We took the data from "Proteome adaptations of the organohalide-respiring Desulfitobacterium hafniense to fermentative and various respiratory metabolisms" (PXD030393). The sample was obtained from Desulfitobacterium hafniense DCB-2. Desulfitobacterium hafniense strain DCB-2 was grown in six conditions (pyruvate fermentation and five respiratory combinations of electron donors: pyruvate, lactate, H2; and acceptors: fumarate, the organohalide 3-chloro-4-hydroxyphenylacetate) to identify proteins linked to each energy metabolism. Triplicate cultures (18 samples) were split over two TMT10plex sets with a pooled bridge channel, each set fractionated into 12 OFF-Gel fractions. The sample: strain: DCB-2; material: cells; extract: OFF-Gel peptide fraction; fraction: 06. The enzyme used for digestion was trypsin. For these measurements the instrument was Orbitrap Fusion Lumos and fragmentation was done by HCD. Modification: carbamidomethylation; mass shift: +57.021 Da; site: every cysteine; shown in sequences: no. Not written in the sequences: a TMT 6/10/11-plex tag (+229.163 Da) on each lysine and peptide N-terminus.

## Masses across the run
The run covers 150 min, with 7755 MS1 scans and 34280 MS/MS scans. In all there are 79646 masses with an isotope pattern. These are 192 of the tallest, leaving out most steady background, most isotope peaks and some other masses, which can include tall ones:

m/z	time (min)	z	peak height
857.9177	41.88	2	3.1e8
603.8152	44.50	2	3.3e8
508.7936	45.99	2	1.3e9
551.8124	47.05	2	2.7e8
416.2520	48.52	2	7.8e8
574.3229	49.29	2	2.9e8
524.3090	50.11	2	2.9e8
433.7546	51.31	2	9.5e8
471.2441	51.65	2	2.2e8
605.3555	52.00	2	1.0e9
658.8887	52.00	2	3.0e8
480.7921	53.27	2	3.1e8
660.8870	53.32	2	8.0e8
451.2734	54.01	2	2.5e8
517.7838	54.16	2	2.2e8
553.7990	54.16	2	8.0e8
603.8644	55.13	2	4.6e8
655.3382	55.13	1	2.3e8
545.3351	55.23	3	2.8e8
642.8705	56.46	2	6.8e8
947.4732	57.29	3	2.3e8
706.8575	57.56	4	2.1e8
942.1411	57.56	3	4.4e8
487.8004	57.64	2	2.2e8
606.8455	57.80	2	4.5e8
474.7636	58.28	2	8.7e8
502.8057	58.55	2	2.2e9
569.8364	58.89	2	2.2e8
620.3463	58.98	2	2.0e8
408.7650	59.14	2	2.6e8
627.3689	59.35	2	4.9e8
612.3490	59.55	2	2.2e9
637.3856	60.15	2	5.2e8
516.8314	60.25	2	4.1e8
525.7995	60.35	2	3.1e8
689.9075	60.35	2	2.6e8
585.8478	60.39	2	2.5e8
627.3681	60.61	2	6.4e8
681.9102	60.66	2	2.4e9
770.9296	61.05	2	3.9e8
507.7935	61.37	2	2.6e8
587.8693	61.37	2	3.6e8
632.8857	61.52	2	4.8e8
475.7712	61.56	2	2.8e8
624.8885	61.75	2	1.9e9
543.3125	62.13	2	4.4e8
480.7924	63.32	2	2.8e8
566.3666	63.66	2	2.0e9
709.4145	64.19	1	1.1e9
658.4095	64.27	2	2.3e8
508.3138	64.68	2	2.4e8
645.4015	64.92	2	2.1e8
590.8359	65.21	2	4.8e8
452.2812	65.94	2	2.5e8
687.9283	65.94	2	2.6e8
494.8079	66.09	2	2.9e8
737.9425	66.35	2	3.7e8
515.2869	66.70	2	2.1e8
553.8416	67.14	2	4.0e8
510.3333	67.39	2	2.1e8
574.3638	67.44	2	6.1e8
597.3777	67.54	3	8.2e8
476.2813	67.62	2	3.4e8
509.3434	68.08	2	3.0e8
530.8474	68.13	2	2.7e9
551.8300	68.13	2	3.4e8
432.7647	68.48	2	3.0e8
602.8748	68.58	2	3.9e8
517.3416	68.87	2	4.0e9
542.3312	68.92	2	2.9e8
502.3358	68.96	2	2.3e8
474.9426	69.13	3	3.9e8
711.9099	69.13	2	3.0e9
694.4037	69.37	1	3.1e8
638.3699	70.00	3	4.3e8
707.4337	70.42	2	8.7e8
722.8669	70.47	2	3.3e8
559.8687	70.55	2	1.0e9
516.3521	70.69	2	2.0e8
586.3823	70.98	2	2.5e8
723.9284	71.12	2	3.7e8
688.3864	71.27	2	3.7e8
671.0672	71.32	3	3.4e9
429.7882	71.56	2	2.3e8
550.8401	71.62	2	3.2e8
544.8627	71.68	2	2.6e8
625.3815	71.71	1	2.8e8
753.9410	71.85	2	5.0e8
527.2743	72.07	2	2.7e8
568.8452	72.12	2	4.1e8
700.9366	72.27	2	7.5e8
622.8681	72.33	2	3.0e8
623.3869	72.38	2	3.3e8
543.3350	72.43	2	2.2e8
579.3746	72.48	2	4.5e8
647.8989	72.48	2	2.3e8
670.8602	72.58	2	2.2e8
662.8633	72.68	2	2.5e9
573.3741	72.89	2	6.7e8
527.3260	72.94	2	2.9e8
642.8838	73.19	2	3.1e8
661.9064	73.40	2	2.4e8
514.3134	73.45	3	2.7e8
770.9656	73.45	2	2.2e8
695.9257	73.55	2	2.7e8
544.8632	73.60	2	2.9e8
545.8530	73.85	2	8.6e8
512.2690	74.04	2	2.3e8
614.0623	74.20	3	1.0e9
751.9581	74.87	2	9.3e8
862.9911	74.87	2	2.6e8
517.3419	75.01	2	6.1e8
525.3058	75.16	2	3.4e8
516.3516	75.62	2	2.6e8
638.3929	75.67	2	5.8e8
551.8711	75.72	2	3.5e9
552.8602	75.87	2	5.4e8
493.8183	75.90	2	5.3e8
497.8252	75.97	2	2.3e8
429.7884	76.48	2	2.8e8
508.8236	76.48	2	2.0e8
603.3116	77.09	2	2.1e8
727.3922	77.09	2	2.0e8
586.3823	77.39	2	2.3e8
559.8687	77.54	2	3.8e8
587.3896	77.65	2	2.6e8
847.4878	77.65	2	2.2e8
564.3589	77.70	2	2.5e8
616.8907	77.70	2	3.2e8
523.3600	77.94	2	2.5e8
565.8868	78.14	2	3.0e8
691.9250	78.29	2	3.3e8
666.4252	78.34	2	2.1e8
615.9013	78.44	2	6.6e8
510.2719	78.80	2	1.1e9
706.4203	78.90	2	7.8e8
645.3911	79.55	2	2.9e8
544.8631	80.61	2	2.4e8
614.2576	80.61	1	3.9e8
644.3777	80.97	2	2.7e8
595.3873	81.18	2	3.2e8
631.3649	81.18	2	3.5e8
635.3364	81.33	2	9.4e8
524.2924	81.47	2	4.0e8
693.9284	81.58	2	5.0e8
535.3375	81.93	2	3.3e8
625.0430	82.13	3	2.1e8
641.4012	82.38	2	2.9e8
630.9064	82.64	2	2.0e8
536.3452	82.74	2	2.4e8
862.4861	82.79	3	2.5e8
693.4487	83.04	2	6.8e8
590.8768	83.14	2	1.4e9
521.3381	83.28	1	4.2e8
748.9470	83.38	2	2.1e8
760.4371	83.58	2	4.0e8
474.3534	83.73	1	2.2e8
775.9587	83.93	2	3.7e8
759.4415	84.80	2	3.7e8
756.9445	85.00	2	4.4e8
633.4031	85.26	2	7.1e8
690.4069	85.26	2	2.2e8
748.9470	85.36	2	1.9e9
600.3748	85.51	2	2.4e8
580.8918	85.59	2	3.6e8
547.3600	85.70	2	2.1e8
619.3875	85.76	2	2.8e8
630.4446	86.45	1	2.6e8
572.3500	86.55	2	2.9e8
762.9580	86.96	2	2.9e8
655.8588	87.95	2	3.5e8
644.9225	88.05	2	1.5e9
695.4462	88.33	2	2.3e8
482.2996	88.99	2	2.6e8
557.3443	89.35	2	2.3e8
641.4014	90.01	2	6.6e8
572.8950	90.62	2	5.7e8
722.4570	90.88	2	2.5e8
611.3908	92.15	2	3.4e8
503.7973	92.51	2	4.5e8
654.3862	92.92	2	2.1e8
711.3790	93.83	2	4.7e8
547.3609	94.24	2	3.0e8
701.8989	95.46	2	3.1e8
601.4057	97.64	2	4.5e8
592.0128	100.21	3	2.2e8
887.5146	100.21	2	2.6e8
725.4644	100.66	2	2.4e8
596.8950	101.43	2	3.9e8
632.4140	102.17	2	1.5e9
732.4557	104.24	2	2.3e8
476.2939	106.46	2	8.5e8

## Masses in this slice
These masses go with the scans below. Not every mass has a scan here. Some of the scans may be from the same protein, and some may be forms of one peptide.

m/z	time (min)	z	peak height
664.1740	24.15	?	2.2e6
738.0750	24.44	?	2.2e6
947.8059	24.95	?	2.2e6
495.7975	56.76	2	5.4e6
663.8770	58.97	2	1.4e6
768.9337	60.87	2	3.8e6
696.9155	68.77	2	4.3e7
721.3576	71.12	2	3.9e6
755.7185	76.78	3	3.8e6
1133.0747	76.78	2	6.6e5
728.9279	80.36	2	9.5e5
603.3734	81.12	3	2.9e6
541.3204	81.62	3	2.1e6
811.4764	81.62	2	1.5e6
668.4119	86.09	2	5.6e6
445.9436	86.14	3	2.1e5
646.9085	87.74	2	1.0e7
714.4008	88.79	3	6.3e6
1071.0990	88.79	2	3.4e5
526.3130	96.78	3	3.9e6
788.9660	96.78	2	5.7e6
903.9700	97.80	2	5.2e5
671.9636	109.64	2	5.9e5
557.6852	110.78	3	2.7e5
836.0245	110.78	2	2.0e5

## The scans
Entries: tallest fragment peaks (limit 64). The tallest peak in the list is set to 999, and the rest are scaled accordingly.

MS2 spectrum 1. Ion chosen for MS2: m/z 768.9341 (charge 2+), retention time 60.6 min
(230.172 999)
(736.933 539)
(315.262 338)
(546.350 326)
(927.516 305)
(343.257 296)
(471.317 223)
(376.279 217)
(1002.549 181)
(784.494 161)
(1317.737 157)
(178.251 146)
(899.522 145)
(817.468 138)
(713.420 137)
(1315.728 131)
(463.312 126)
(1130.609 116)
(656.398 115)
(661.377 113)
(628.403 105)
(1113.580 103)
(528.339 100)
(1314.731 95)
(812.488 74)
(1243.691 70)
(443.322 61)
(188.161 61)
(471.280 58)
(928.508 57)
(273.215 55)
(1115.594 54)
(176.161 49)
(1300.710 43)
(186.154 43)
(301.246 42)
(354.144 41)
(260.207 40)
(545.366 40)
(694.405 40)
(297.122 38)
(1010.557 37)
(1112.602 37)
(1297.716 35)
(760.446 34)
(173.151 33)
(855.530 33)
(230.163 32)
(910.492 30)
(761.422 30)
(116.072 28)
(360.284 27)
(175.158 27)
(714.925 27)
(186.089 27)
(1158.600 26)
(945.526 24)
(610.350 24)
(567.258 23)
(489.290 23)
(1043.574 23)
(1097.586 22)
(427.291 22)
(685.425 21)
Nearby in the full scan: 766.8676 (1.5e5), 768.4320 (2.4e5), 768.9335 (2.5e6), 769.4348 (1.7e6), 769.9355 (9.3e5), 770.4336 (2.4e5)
Best match: IQGQGVDM(+15.99)SK
Estimated confidence: 0.99
Could also be: -
Fragment annotation: cleaved tag (230.172), a(1) (315.262), b(1) (343.257), y(1) (376.279), a(2) (443.322), y(2) (463.312), b(2) (471.317), b(3) (528.339), y(3)-CH4SO (546.350), y(3) (610.350), a(4) (628.403), b(4) (656.398), y(4)-CH4SO (661.377), a(5) (685.425), b(5) (713.420), precursor-CH4SO 2+ (736.933), y(5)-CH4SO (760.446), a(6) (784.494), b(6) (812.488), y(6)-CH4SO (817.468), a(7) (899.522), b(7)-NH3 (910.492), b(7) (927.516), y(7)-CH4SO (945.526), y(8)-CH4SO (1002.549), b(8)-CH4SO (1010.557), b(9)-CH4SO (1097.586), y(9)-CH4SO (1130.609)

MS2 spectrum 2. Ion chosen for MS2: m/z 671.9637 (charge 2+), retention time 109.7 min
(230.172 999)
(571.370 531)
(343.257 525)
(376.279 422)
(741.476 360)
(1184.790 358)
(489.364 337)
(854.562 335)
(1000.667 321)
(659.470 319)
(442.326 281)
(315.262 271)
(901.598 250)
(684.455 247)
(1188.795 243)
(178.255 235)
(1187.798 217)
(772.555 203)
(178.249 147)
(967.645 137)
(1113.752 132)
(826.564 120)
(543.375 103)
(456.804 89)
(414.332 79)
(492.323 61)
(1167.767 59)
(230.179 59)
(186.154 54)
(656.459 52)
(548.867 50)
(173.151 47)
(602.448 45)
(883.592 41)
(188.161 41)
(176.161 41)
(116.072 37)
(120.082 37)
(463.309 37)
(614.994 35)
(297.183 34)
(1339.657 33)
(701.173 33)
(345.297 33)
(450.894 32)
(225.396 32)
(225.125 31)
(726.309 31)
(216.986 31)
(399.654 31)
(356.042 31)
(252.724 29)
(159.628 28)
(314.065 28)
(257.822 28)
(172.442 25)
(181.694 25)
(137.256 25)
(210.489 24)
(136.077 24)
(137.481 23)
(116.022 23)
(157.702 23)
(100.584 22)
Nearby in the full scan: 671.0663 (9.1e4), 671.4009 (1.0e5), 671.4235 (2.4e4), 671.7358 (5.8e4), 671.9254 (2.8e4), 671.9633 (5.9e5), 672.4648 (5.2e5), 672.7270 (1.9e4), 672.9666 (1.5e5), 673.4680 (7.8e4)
Best match: LVELGILK
Estimated confidence: 0.99
Could also be: -
Fragment annotation: cleaved tag (230.172), a(1) (315.262), b(1) (343.257), y(1) (376.279), a(2) (414.332), b(2) (442.326), y(2) (489.364), y(7)-NH3 2+ (492.323), a(3) (543.375), b(3) (571.370), y(3) (602.448), a(4) (656.459), y(4) (659.470), b(4) (684.455), b(5) (741.476), y(5) (772.555), a(6) (826.564), b(6) (854.562), y(6)-H2O (883.592), y(6) (901.598), b(7) (967.645), y(7) (1000.667)

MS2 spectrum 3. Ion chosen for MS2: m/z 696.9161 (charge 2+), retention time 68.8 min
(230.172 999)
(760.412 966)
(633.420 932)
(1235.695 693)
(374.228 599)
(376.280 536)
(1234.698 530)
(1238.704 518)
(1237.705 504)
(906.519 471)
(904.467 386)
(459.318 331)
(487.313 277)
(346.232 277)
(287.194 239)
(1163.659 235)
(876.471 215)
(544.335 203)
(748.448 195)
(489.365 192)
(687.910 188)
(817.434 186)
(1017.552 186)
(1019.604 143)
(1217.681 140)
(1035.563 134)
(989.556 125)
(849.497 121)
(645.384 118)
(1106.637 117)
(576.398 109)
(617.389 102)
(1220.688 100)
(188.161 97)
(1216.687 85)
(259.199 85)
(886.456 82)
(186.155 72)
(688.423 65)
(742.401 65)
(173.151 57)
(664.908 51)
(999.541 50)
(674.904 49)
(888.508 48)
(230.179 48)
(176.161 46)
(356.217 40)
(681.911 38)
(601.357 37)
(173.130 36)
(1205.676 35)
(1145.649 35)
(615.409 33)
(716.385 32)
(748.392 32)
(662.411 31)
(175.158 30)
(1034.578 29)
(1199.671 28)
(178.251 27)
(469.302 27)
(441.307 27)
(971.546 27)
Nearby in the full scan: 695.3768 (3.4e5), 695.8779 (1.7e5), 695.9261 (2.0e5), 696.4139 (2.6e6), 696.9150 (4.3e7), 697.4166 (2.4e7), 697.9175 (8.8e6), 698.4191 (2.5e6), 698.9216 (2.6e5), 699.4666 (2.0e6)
Best match: GSIGTDGSLK
Estimated confidence: 0.99
Could also be: -
Fragment annotation: cleaved tag (230.172), a(1) (259.199), b(1) (287.194), a(2) (346.232), b(2)-H2O (356.217), b(2) (374.228), y(1) (376.280), a(3) (459.318), b(3)-H2O (469.302), b(3) (487.313), y(2) (489.365), b(4) (544.335), y(3) (576.398), y(4)-H2O (615.409), a(5) (617.389), y(4) (633.420), b(5) (645.384), precursor-H2O 2+ (687.910), b(6)-H2O (742.401), y(5) (748.448), b(6) (760.412), b(7) (817.434), y(6) (849.497), a(8) (876.471), b(8)-H2O (886.456), y(7)-H2O (888.508), b(8) (904.467), y(7) (906.519), a(9) (989.556), b(9)-H2O (999.541), b(9) (1017.552), y(8) (1019.604), y(9) (1106.637)

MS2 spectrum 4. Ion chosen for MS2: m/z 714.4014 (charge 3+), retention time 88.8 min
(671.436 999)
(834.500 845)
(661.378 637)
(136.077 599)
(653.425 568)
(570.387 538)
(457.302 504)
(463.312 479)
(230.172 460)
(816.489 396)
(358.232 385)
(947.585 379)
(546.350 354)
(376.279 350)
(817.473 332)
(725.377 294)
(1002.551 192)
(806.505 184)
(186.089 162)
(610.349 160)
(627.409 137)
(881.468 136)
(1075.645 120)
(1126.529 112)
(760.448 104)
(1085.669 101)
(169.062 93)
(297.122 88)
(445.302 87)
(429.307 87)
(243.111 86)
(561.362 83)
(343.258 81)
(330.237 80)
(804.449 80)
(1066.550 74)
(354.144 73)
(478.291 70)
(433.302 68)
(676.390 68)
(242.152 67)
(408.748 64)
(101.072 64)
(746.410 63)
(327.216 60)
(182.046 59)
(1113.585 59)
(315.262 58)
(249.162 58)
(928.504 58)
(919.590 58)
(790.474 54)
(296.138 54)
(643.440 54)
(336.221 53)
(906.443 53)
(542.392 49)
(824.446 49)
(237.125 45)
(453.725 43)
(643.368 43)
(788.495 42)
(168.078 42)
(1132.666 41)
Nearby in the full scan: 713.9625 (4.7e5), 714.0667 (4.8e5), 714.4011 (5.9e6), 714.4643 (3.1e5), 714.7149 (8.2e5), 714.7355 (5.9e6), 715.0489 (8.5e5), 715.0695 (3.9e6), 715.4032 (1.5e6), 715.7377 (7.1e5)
Against scan 1, this peptide measures about 604.33 Da heavier. The peaks in common include that scan's y(1), y(2) and y(3). Shifted by that mass: that scan's b(1) to 947.585 (b(6) here), b(2) to 1075.645 (b(7) here), b(3) to 1132.666 (b(8) here).
Best match: QVLTYIQGQGVDM(+15.99)SK
Estimated confidence: 0.99
Could also be: -
Fragment annotation: imm(Q) (101.072), imm(Y) (136.077), QG internal (186.089), cleaved tag (230.172), IQ internal (242.152), GQG internal (243.111), a(1) (330.237), b(1) (358.232), y(1) (376.279), a(2) (429.307), y(2)-H2O (445.302), b(2) (457.302), y(2) (463.312), a(3) (542.392), y(3)-CH4SO (546.350), b(3) (570.387), y(3) (610.349), a(4) (643.440), b(4)-H2O (653.425), y(4)-CH4SO (661.378), b(4) (671.436), y(4) (725.377), y(5)-CH4SO (760.448), a(5) (806.505), b(5)-H2O (816.489), b(5)-NH3 (817.473), y(5) (824.446), b(5) (834.500), y(6) (881.468), a(6) (919.590), b(6) (947.585), y(8)-CH4SO (1002.551), y(8) (1066.550), b(7) (1075.645), b(8) (1132.666)

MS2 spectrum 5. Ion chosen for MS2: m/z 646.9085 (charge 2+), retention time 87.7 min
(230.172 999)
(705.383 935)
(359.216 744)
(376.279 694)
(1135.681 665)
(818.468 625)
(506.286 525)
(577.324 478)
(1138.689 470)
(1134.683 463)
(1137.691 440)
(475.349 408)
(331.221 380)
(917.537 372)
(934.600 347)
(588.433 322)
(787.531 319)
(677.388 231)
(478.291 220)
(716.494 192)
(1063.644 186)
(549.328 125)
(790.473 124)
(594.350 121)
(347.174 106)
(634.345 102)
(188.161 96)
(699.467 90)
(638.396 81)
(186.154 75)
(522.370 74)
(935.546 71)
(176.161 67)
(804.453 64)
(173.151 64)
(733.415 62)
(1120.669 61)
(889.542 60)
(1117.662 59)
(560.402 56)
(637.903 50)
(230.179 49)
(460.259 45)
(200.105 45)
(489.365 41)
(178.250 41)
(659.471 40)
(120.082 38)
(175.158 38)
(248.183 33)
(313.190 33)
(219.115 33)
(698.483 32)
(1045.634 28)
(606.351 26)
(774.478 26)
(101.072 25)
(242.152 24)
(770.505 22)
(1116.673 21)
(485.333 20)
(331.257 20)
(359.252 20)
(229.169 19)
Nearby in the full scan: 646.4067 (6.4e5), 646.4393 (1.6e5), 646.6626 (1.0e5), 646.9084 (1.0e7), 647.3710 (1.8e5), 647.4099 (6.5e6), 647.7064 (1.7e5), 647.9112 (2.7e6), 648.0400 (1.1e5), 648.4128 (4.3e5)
Best match: EFAQLVK
Estimated confidence: 0.98
Could also be: -
Fragment annotation: imm(Q) (101.072), imm(F) (120.082), AQ internal (200.105), FA internal (219.115), cleaved tag (230.172), QL internal (242.152), AQL internal (313.190), a(1) (331.221), FAQ internal (347.174), b(1) (359.216), y(1)-NH3 (359.252), y(1) (376.279), FAQL internal (460.259), y(2) (475.349), a(2) (478.291), b(2) (506.286), a(3) (549.328), b(3) (577.324), y(3) (588.433), precursor-H2O 2+ (637.903), precursor-NH3 2+ (638.396), a(4) (677.388), y(4)-H2O (698.483), y(4)-NH3 (699.467), b(4) (705.383), y(4) (716.494), y(5)-NH3 (770.505), y(5) (787.531), a(5) (790.473), b(5) (818.468), a(6) (889.542), b(6) (917.537), y(6) (934.600)

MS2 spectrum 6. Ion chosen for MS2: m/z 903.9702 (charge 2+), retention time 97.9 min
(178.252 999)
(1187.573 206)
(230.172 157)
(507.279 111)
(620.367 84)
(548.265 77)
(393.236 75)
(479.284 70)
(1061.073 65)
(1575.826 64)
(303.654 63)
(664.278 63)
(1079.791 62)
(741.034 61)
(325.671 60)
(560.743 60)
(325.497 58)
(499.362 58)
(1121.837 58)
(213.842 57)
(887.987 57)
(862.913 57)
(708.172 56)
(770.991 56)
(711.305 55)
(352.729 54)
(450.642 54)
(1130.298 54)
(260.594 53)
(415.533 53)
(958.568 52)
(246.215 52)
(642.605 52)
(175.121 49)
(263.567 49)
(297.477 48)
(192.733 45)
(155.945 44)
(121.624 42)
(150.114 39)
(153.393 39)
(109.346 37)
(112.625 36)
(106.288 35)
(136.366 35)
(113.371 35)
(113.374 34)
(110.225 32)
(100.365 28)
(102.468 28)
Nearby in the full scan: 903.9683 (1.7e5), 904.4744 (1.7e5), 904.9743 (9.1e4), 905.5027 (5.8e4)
Best match: YNLPIQWDNCVR
Estimated confidence: 0.99
Could also be: -
Fragment annotation: y(1) (175.121), cleaved tag (230.172), b(1) (393.236), a(2) (479.284), b(2) (507.279), y(4) (548.265), b(3) (620.367), b(6) (958.568), y(9) (1187.573)

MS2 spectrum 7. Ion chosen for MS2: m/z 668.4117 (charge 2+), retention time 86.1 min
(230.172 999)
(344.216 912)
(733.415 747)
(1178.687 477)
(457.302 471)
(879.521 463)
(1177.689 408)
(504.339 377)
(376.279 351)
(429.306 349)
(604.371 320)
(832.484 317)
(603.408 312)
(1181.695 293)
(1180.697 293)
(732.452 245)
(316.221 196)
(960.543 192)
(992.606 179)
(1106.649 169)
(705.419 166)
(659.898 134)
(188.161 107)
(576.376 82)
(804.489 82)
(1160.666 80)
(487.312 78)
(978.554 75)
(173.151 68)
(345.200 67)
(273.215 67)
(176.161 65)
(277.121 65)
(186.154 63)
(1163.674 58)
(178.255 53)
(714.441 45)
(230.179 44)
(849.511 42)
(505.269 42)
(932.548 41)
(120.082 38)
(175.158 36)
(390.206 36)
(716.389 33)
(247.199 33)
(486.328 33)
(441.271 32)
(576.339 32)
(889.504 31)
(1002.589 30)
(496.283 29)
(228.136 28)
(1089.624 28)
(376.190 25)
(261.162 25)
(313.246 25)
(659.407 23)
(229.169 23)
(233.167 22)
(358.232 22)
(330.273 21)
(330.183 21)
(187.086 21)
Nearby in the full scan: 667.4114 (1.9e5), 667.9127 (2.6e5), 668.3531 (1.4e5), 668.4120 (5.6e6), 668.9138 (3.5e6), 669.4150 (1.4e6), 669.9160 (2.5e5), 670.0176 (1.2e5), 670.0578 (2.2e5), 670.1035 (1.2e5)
Best match: NIFEVQK
Estimated confidence: 0.99
Could also be: -
Fragment annotation: imm(F) (120.082), VQ internal (228.136), cleaved tag (230.172), IF-CO internal (233.167), IF internal (261.162), FE internal (277.121), a(1) (316.221), b(1) (344.216), FEV internal (376.190), y(1) (376.279), IFE internal (390.206), a(2) (429.306), b(2) (457.302), y(2)-H2O (486.328), y(2)-NH3 (487.312), y(2) (504.339), a(3) (576.376), y(3) (603.408), b(3) (604.371), precursor-H2O 2+ (659.407), precursor-NH3 2+ (659.898), a(4) (705.419), y(4)-H2O (714.441), b(4)-NH3 (716.389), y(4) (732.452), b(4) (733.415), a(5) (804.489), b(5) (832.484), y(5) (879.521), a(6) (932.548), b(6) (960.543), y(6) (992.606)

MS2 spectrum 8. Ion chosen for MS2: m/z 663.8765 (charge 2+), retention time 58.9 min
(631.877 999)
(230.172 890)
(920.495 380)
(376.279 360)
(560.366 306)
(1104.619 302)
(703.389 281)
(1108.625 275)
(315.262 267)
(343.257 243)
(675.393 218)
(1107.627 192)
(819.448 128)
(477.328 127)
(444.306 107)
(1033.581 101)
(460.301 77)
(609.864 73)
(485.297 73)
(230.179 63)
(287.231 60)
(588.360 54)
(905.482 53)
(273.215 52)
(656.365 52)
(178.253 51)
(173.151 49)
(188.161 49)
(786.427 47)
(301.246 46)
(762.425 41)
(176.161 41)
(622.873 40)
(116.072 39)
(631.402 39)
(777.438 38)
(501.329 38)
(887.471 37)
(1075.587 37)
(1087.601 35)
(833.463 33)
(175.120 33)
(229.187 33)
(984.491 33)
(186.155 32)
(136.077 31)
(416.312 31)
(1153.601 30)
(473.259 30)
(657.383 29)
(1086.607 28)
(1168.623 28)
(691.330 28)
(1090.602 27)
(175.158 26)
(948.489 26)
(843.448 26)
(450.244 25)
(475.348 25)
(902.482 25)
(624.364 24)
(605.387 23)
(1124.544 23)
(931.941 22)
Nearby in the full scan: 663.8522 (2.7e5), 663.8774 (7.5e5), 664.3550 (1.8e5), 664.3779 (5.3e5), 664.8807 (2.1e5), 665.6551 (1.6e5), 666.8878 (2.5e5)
Best match: ITGSDM(+15.99)TK
Estimated confidence: 0.99
Could also be: -
Fragment annotation: cleaved tag (230.172), a(1) (315.262), b(1) (343.257), y(1) (376.279), a(2) (416.312), b(2) (444.306), y(2)-NH3 (460.301), y(2) (477.328), b(3) (501.329), a(4) (560.366), b(4) (588.360), y(3) (624.364), precursor-CH4SO 2+ (631.877), a(5) (675.393), b(5) (703.389), y(5)-CH4SO (762.425), b(6)-CH4SO (786.427), y(6)-CH4SO (819.448), b(7)-CH4SO (887.471), y(7)-CH4SO (920.495), y(7) (984.491)

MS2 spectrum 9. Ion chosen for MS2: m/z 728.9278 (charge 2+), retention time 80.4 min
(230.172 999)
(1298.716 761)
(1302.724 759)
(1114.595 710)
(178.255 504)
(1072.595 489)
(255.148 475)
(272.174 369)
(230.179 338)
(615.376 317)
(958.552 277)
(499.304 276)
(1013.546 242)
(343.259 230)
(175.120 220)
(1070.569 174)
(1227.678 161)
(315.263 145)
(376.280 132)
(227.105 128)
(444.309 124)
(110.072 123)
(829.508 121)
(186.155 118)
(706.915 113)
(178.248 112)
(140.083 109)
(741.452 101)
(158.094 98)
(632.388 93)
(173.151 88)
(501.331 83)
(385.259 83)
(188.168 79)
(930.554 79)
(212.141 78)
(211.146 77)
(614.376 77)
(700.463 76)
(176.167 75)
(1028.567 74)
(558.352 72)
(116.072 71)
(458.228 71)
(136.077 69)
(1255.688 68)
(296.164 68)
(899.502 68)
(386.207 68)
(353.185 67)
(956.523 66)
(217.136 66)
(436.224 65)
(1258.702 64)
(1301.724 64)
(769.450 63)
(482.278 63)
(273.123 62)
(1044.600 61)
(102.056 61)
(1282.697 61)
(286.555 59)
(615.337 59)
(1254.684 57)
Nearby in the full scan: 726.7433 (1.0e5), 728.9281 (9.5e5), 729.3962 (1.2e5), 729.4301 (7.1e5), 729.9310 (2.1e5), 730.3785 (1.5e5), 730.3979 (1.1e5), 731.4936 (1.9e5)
Best match: ITGGGLTENIPR
Estimated confidence: 0.99
Could also be: -
Fragment annotation: imm(E) (102.056), y(1)-NH3 (158.094), y(1) (175.120), IP internal (211.146), cleaved tag (230.172), y(2)-NH3 (255.148), y(2) (272.174), TGGG internal (273.123), a(1) (315.263), b(1) (343.259), y(3) (385.259), b(2) (444.309), LTEN internal (458.228), y(4)-NH3 (482.278), y(4) (499.304), b(3) (501.331), b(4) (558.352), b(5) (615.376), b(7) (829.508), y(8) (899.502), a(8) (930.554), y(9) (956.523), b(8) (958.552), y(10) (1013.546), a(9) (1044.600), b(9) (1072.595), y(11) (1114.595)

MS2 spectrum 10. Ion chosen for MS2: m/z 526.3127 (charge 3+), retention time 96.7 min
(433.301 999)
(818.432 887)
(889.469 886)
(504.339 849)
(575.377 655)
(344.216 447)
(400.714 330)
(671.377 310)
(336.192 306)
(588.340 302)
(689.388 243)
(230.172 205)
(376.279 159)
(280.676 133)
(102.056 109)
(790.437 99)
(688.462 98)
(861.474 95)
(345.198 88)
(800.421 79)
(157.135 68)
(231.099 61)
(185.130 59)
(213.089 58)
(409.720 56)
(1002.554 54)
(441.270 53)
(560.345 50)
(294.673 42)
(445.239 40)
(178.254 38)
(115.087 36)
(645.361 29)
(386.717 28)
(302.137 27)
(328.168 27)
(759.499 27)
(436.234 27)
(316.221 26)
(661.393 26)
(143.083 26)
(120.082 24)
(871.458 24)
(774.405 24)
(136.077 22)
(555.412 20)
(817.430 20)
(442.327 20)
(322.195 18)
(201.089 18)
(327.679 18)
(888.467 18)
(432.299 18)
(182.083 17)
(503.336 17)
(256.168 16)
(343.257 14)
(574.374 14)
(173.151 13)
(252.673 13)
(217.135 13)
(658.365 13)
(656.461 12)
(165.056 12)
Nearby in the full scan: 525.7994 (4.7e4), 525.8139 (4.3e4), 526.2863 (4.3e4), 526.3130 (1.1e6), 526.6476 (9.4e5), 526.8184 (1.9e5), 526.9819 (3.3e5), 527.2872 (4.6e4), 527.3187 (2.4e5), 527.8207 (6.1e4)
Best match: NPFTEALAAGK
Estimated confidence: 0.99
Could also be: -
Fragment annotation: imm(E) (102.056), AA-CO internal (115.087), imm(F) (120.082), AA internal (143.083), AL-CO internal (157.135), AL internal (185.130), EA internal (201.089), TE-H2O internal (213.089), cleaved tag (230.172), TE internal (231.099), y(3) 2+ (252.673), ALA internal (256.168), TEA internal (302.137), a(1) (316.221), b(1) (344.216), y(1) (376.279), y(2) (433.301), b(2) (441.270), y(3) (504.339), a(3) (560.345), y(4) (575.377), b(3) (588.340), a(4) (661.393), b(4)-H2O (671.377), y(5) (688.462), b(4) (689.388), y(6) (759.499), a(5) (790.437), b(5)-H2O (800.421), b(5) (818.432), a(6) (861.474), b(6)-H2O (871.458), b(6) (889.469), b(7) (1002.554)

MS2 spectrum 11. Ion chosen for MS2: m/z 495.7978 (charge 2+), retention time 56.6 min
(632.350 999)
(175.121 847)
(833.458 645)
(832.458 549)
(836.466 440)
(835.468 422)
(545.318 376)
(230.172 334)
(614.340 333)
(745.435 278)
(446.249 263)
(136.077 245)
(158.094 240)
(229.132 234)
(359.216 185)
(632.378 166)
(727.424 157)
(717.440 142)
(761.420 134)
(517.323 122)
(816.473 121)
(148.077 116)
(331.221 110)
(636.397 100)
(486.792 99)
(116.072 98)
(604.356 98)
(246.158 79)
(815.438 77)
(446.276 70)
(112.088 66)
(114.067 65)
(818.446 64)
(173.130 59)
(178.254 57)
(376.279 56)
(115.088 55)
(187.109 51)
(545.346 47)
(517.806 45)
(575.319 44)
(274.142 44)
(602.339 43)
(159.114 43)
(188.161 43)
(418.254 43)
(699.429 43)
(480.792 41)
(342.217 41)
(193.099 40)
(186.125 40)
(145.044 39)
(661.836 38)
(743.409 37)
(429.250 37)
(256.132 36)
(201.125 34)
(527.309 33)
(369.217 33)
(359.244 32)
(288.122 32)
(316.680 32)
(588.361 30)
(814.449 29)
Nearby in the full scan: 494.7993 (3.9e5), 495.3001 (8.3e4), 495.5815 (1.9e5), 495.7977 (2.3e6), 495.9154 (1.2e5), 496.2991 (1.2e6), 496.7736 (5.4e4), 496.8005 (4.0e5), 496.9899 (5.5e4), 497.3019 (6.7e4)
Best match: ESVSIAR
Estimated confidence: 0.99
Could also be: -
Fragment annotation: imm(R-NH3) (112.088), y(1)-NH3 (158.094), SV-CO internal (159.114), SI-CO internal (173.130), y(1) (175.121), SV internal (187.109), SI internal (201.125), y(2)-NH3 (229.132), cleaved tag (230.172), y(2) (246.158), SVS-H2O internal (256.132), SVS internal (274.142), a(1) (331.221), y(3)-NH3 (342.217), b(1) (359.216), y(3) (359.244), a(2) (418.254), y(4)-NH3 (429.250), b(2) (446.249), y(4) (446.276), precursor-H2O 2+ (486.792), a(3) (517.323), b(3)-H2O (527.309), b(3) (545.318), y(5) (545.346), a(4) (604.356), b(4)-H2O (614.340), b(4) (632.350), y(6) (632.378), a(5) (717.440), b(5)-H2O (727.424), b(5) (745.435), b(6) (816.473)

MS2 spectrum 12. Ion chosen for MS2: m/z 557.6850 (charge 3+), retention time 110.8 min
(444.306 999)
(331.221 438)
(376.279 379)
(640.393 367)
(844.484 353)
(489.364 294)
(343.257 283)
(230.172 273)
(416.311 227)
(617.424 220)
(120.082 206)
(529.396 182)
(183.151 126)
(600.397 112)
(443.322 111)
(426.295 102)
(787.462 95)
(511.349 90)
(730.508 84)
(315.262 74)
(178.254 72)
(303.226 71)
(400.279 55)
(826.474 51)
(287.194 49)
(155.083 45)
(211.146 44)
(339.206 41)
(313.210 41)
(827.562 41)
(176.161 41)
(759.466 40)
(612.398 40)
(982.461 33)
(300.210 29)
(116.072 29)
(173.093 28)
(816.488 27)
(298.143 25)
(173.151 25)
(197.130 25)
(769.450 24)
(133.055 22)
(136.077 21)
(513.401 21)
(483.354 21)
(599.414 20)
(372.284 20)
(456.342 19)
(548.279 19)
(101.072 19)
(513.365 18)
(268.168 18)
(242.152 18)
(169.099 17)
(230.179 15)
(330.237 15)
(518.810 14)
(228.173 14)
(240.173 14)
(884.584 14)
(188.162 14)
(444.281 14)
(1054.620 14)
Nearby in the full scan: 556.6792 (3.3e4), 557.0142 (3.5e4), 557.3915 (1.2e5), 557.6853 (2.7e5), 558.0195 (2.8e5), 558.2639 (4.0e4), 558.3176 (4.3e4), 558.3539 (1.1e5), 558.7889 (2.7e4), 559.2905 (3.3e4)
Best match: LPAEFGPLQLK
Estimated confidence: 0.99
Could also be: -
Fragment annotation: imm(Q) (101.072), imm(F) (120.082), GP internal (155.083), PA internal (169.099), PL-CO internal (183.151), PL internal (211.146), cleaved tag (230.172), LQ internal (242.152), GPL internal (268.168), PAE internal (298.143), a(1) (315.262), PLQ internal (339.206), b(1) (343.257), y(1) (376.279), a(3) (483.354), y(2) (489.364), b(3) (511.349), y(3)-H2O (599.414), y(3)-NH3 (600.397), a(4) (612.398), y(3) (617.424), b(4) (640.393), y(4) (730.508), a(5) (759.466), b(5)-H2O (769.450), b(5) (787.462), a(6) (816.488), b(6)-H2O (826.474), y(5) (827.562), b(6) (844.484), y(6) (884.584), b(8) (1054.620)

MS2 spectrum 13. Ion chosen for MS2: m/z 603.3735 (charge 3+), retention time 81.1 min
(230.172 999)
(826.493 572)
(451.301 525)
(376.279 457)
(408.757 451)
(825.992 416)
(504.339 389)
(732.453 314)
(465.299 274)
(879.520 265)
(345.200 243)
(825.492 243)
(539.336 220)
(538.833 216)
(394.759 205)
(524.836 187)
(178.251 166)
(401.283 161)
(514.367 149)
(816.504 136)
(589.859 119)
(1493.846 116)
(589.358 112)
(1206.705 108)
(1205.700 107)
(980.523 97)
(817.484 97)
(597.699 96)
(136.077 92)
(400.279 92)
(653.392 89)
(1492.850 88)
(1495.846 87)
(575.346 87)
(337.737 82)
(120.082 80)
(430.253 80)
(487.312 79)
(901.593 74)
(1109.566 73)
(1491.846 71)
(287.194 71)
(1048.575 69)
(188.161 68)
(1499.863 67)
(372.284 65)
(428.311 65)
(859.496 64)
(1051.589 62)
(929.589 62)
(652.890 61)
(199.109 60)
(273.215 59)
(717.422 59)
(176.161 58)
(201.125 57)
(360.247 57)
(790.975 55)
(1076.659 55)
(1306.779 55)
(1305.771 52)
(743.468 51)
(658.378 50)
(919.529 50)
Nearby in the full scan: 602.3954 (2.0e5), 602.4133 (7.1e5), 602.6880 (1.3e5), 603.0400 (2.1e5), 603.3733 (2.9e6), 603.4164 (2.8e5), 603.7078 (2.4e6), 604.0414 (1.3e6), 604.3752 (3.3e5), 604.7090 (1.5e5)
Compared with scan 7, the neutral mass is about 472.29 Da heavier. Shared peaks include scan 7's y(1), y(2), y(4) and y(5). Moved by the same mass: that scan's b(1) to 816.504 (b(3) here), b(2) to 929.589 (b(4) here), b(3) to 1076.659 (b(5) here), b(4) to 1205.700 (b(6) here).
Best match: DKNIFEVQK
Estimated confidence: 0.99
Could also be: -
Fragment annotation: imm(F) (120.082), cleaved tag (230.172), b(1) (345.200), y(1) (376.279), b(3) 2+ (408.757), b(4) 2+ (465.299), y(2)-NH3 (487.312), y(2) (504.339), b(5) 2+ (538.833), b(5) 2+ iso1 (539.336), precursor-NH3 3+ (597.699), b(7) 2+ (652.890), b(7) 2+ iso1 (653.392), y(4) (732.453), b(3) (816.504), y(5) (879.520), a(4) (901.593), b(4) (929.589), b(5) (1076.659), b(6) (1205.700), b(6) iso1 (1206.705)

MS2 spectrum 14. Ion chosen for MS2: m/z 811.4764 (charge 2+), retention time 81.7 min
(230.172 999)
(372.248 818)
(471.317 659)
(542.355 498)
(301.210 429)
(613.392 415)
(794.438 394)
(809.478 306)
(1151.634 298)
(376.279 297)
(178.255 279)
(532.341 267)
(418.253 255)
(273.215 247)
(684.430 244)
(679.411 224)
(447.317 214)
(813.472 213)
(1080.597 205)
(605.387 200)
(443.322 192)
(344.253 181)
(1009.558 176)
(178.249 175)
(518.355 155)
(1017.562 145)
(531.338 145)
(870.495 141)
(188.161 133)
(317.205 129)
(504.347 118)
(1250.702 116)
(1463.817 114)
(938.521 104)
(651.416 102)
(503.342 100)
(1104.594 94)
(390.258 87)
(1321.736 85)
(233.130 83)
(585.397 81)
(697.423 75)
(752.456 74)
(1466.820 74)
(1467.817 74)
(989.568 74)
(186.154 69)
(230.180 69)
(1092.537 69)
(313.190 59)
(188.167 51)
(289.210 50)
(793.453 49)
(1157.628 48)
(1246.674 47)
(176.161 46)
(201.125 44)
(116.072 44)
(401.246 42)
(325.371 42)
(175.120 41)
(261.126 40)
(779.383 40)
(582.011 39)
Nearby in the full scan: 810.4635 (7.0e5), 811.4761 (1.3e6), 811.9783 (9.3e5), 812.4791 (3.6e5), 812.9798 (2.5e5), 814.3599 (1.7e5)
Best match: AAVAAAEGFSAAK
Estimated confidence: 0.99
Could also be: -
Fragment annotation: cleaved tag (230.172), a(1) (273.215), b(1) (301.210), AVAA internal (313.190), a(2) (344.253), b(2) (372.248), y(1) (376.279), a(3) (443.322), y(2) (447.317), b(3) (471.317), y(3) (518.355), b(4) (542.355), a(5) (585.397), y(4) (605.387), b(5) (613.392), b(6) (684.430), y(5) (752.456), y(6) (809.478), b(7) (813.472), b(8) (870.495), y(7) (938.521), a(9) (989.568), y(8) (1009.558), b(9) (1017.562), y(9) (1080.597), b(10) (1104.594), y(10) (1151.634), b(11)-H2O (1157.628), b(12) (1246.674), y(11) (1250.702), y(12) (1321.736)

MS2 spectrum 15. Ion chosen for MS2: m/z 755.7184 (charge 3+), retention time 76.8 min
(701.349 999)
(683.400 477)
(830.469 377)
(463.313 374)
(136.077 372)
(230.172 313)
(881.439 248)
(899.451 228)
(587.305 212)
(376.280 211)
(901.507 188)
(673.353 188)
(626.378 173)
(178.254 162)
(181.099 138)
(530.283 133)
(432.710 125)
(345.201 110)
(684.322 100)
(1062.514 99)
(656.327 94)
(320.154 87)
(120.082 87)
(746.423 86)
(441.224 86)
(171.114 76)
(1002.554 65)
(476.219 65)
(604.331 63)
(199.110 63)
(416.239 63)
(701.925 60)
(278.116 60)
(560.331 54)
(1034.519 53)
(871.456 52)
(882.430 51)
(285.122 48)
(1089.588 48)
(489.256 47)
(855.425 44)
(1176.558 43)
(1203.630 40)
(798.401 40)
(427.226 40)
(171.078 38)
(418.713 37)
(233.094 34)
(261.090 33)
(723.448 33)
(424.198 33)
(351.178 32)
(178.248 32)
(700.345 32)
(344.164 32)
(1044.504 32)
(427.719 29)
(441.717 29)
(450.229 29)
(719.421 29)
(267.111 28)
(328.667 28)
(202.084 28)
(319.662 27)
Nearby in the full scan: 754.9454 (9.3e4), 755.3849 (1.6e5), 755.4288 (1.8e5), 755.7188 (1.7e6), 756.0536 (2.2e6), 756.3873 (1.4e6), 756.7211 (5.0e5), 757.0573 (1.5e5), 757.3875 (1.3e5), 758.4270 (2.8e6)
Best match: DANGNPTYNSTAFGYSK
Estimated confidence: 0.99
Could also be: -
Fragment annotation: imm(F) (120.082), imm(Y) (136.077), PT-CO internal (171.114), PT-H2O internal (181.099), PT internal (199.110), NS internal (202.084), cleaved tag (230.172), YN internal (278.116), b(1) (345.201), y(1) (376.280), b(2) (416.239), y(2) (463.313), NPTY internal (476.219), b(3) (530.283), b(4) (587.305), y(3) (626.378), a(5) (673.353), y(4) (683.400), b(5)-NH3 (684.322), b(5) (701.349), b(6) (798.401), y(5) (830.469), a(7) (871.456), b(7)-H2O (881.439), b(7)-NH3 (882.430), b(7) (899.451), y(6) (901.507), y(7) (1002.554), a(8) (1034.519), b(8)-H2O (1044.504), b(8) (1062.514), y(8) (1089.588), b(9) (1176.558), y(9) (1203.630)

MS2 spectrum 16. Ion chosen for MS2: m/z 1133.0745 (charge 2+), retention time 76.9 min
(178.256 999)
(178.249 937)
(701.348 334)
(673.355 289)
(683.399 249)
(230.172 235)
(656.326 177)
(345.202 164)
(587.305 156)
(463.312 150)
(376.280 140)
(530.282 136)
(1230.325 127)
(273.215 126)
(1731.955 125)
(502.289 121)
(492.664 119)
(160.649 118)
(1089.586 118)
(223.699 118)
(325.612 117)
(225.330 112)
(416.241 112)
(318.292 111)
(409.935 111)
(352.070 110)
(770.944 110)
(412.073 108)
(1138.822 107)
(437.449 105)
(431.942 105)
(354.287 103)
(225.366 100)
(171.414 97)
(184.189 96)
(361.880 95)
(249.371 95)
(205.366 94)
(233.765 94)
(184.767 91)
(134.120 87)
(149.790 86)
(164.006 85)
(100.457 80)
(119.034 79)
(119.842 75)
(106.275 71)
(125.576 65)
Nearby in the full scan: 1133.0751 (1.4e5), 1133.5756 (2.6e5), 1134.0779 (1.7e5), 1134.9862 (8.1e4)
The same neutral mass as scan 15, in a different charge state and at about the same time. Shared peaks include that scan's b(2), b(3), b(4), b(5), y(1), y(2), y(4) and y(8).
Best match: DANGNPTYNSTAFGYSK
Estimated confidence: 0.99
Could also be: -
Fragment annotation: cleaved tag (230.172), b(1) (345.202), y(1) (376.280), b(2) (416.241), y(2) (463.312), a(3) (502.289), b(3) (530.282), b(4) (587.305), a(5) (673.355), y(4) (683.399), b(5) (701.348), y(8) (1089.586)

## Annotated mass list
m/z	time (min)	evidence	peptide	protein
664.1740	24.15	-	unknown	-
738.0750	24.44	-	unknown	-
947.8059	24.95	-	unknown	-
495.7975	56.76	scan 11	ESVSIAR	Cobalamin B12-binding domain protein (B8FZI0)
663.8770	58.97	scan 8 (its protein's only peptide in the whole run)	ITGSDM(+15.99)TK	DNA-binding ferritin-like protein (Dps family) (B8FPR3) (rests on one peptide)
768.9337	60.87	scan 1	IQGQGVDM(+15.99)SK	Glycoside hydrolase family 18 (B8FWJ2)
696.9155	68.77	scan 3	GSIGTDGSLK	Glycoside hydrolase family 18 (B8FWJ2)
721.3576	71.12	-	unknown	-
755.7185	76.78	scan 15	DANGNPTYNSTAFGYSK	Glycoside hydrolase family 18 (B8FWJ2)
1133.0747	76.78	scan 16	DANGNPTYNSTAFGYSK	Glycoside hydrolase family 18 (B8FWJ2)
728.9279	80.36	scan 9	ITGGGLTENIPR	purM
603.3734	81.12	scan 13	DKNIFEVQK	Bacterial Pleckstrin homology domain-containing protein (B8FYR8)
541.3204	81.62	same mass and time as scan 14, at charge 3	AAVAAAEGFSAAK	Methyl-accepting chemotaxis sensory transducer (B8G0T2)
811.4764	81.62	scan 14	AAVAAAEGFSAAK	Methyl-accepting chemotaxis sensory transducer (B8G0T2)
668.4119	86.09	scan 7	NIFEVQK	Bacterial Pleckstrin homology domain-containing protein (B8FYR8)
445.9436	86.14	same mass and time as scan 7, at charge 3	NIFEVQK	Bacterial Pleckstrin homology domain-containing protein (B8FYR8)
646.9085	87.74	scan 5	EFAQLVK	Probable nitronate monooxygenase (B8FRS1)
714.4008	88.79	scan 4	QVLTYIQGQGVDM(+15.99)SK	Glycoside hydrolase family 18 (B8FWJ2)
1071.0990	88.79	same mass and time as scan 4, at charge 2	QVLTYIQGQGVDM(+15.99)SK	Glycoside hydrolase family 18 (B8FWJ2)
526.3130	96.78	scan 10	NPFTEALAAGK	Probable nitronate monooxygenase (B8FRS1)
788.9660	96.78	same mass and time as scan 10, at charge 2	NPFTEALAAGK	Probable nitronate monooxygenase (B8FRS1)
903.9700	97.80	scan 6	YNLPIQWDNCVR	DUF3893 domain-containing protein (B8FVS6)
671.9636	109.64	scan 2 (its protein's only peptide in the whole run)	LVELGILK	Filamentation induced by cAMP protein Fic (B8FWJ1) (rests on one peptide)
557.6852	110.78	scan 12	LPAEFGPLQLK	Cobalamin B12-binding domain protein (B8FZI0)
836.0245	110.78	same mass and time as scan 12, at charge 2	LPAEFGPLQLK	Cobalamin B12-binding domain protein (B8FZI0)

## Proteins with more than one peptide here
- Scans 1, 3, 4, 15 and 16: 4 peptides of Glycoside hydrolase family 18 (Dhaf_4489, B8FWJ2). These scans cover residues 382-391, 552-566 and 584-600 of its 688 residues.
- Scans 5 and 10: 2 peptides of Probable nitronate monooxygenase (Dhaf_3815, B8FRS1). These scans cover residues 79-85 and 238-248 of its 314 residues.
- Scans 7 and 13: 2 peptides of Bacterial Pleckstrin homology domain-containing protein (Dhaf_2968, B8FYR8). These scans cover residues 109-117 of its 125 residues.
- Scans 11 and 12: 2 peptides of Cobalamin B12-binding domain protein (Dhaf_0195, B8FZI0). These scans cover residues 18-24 and 83-93 of its 218 residues.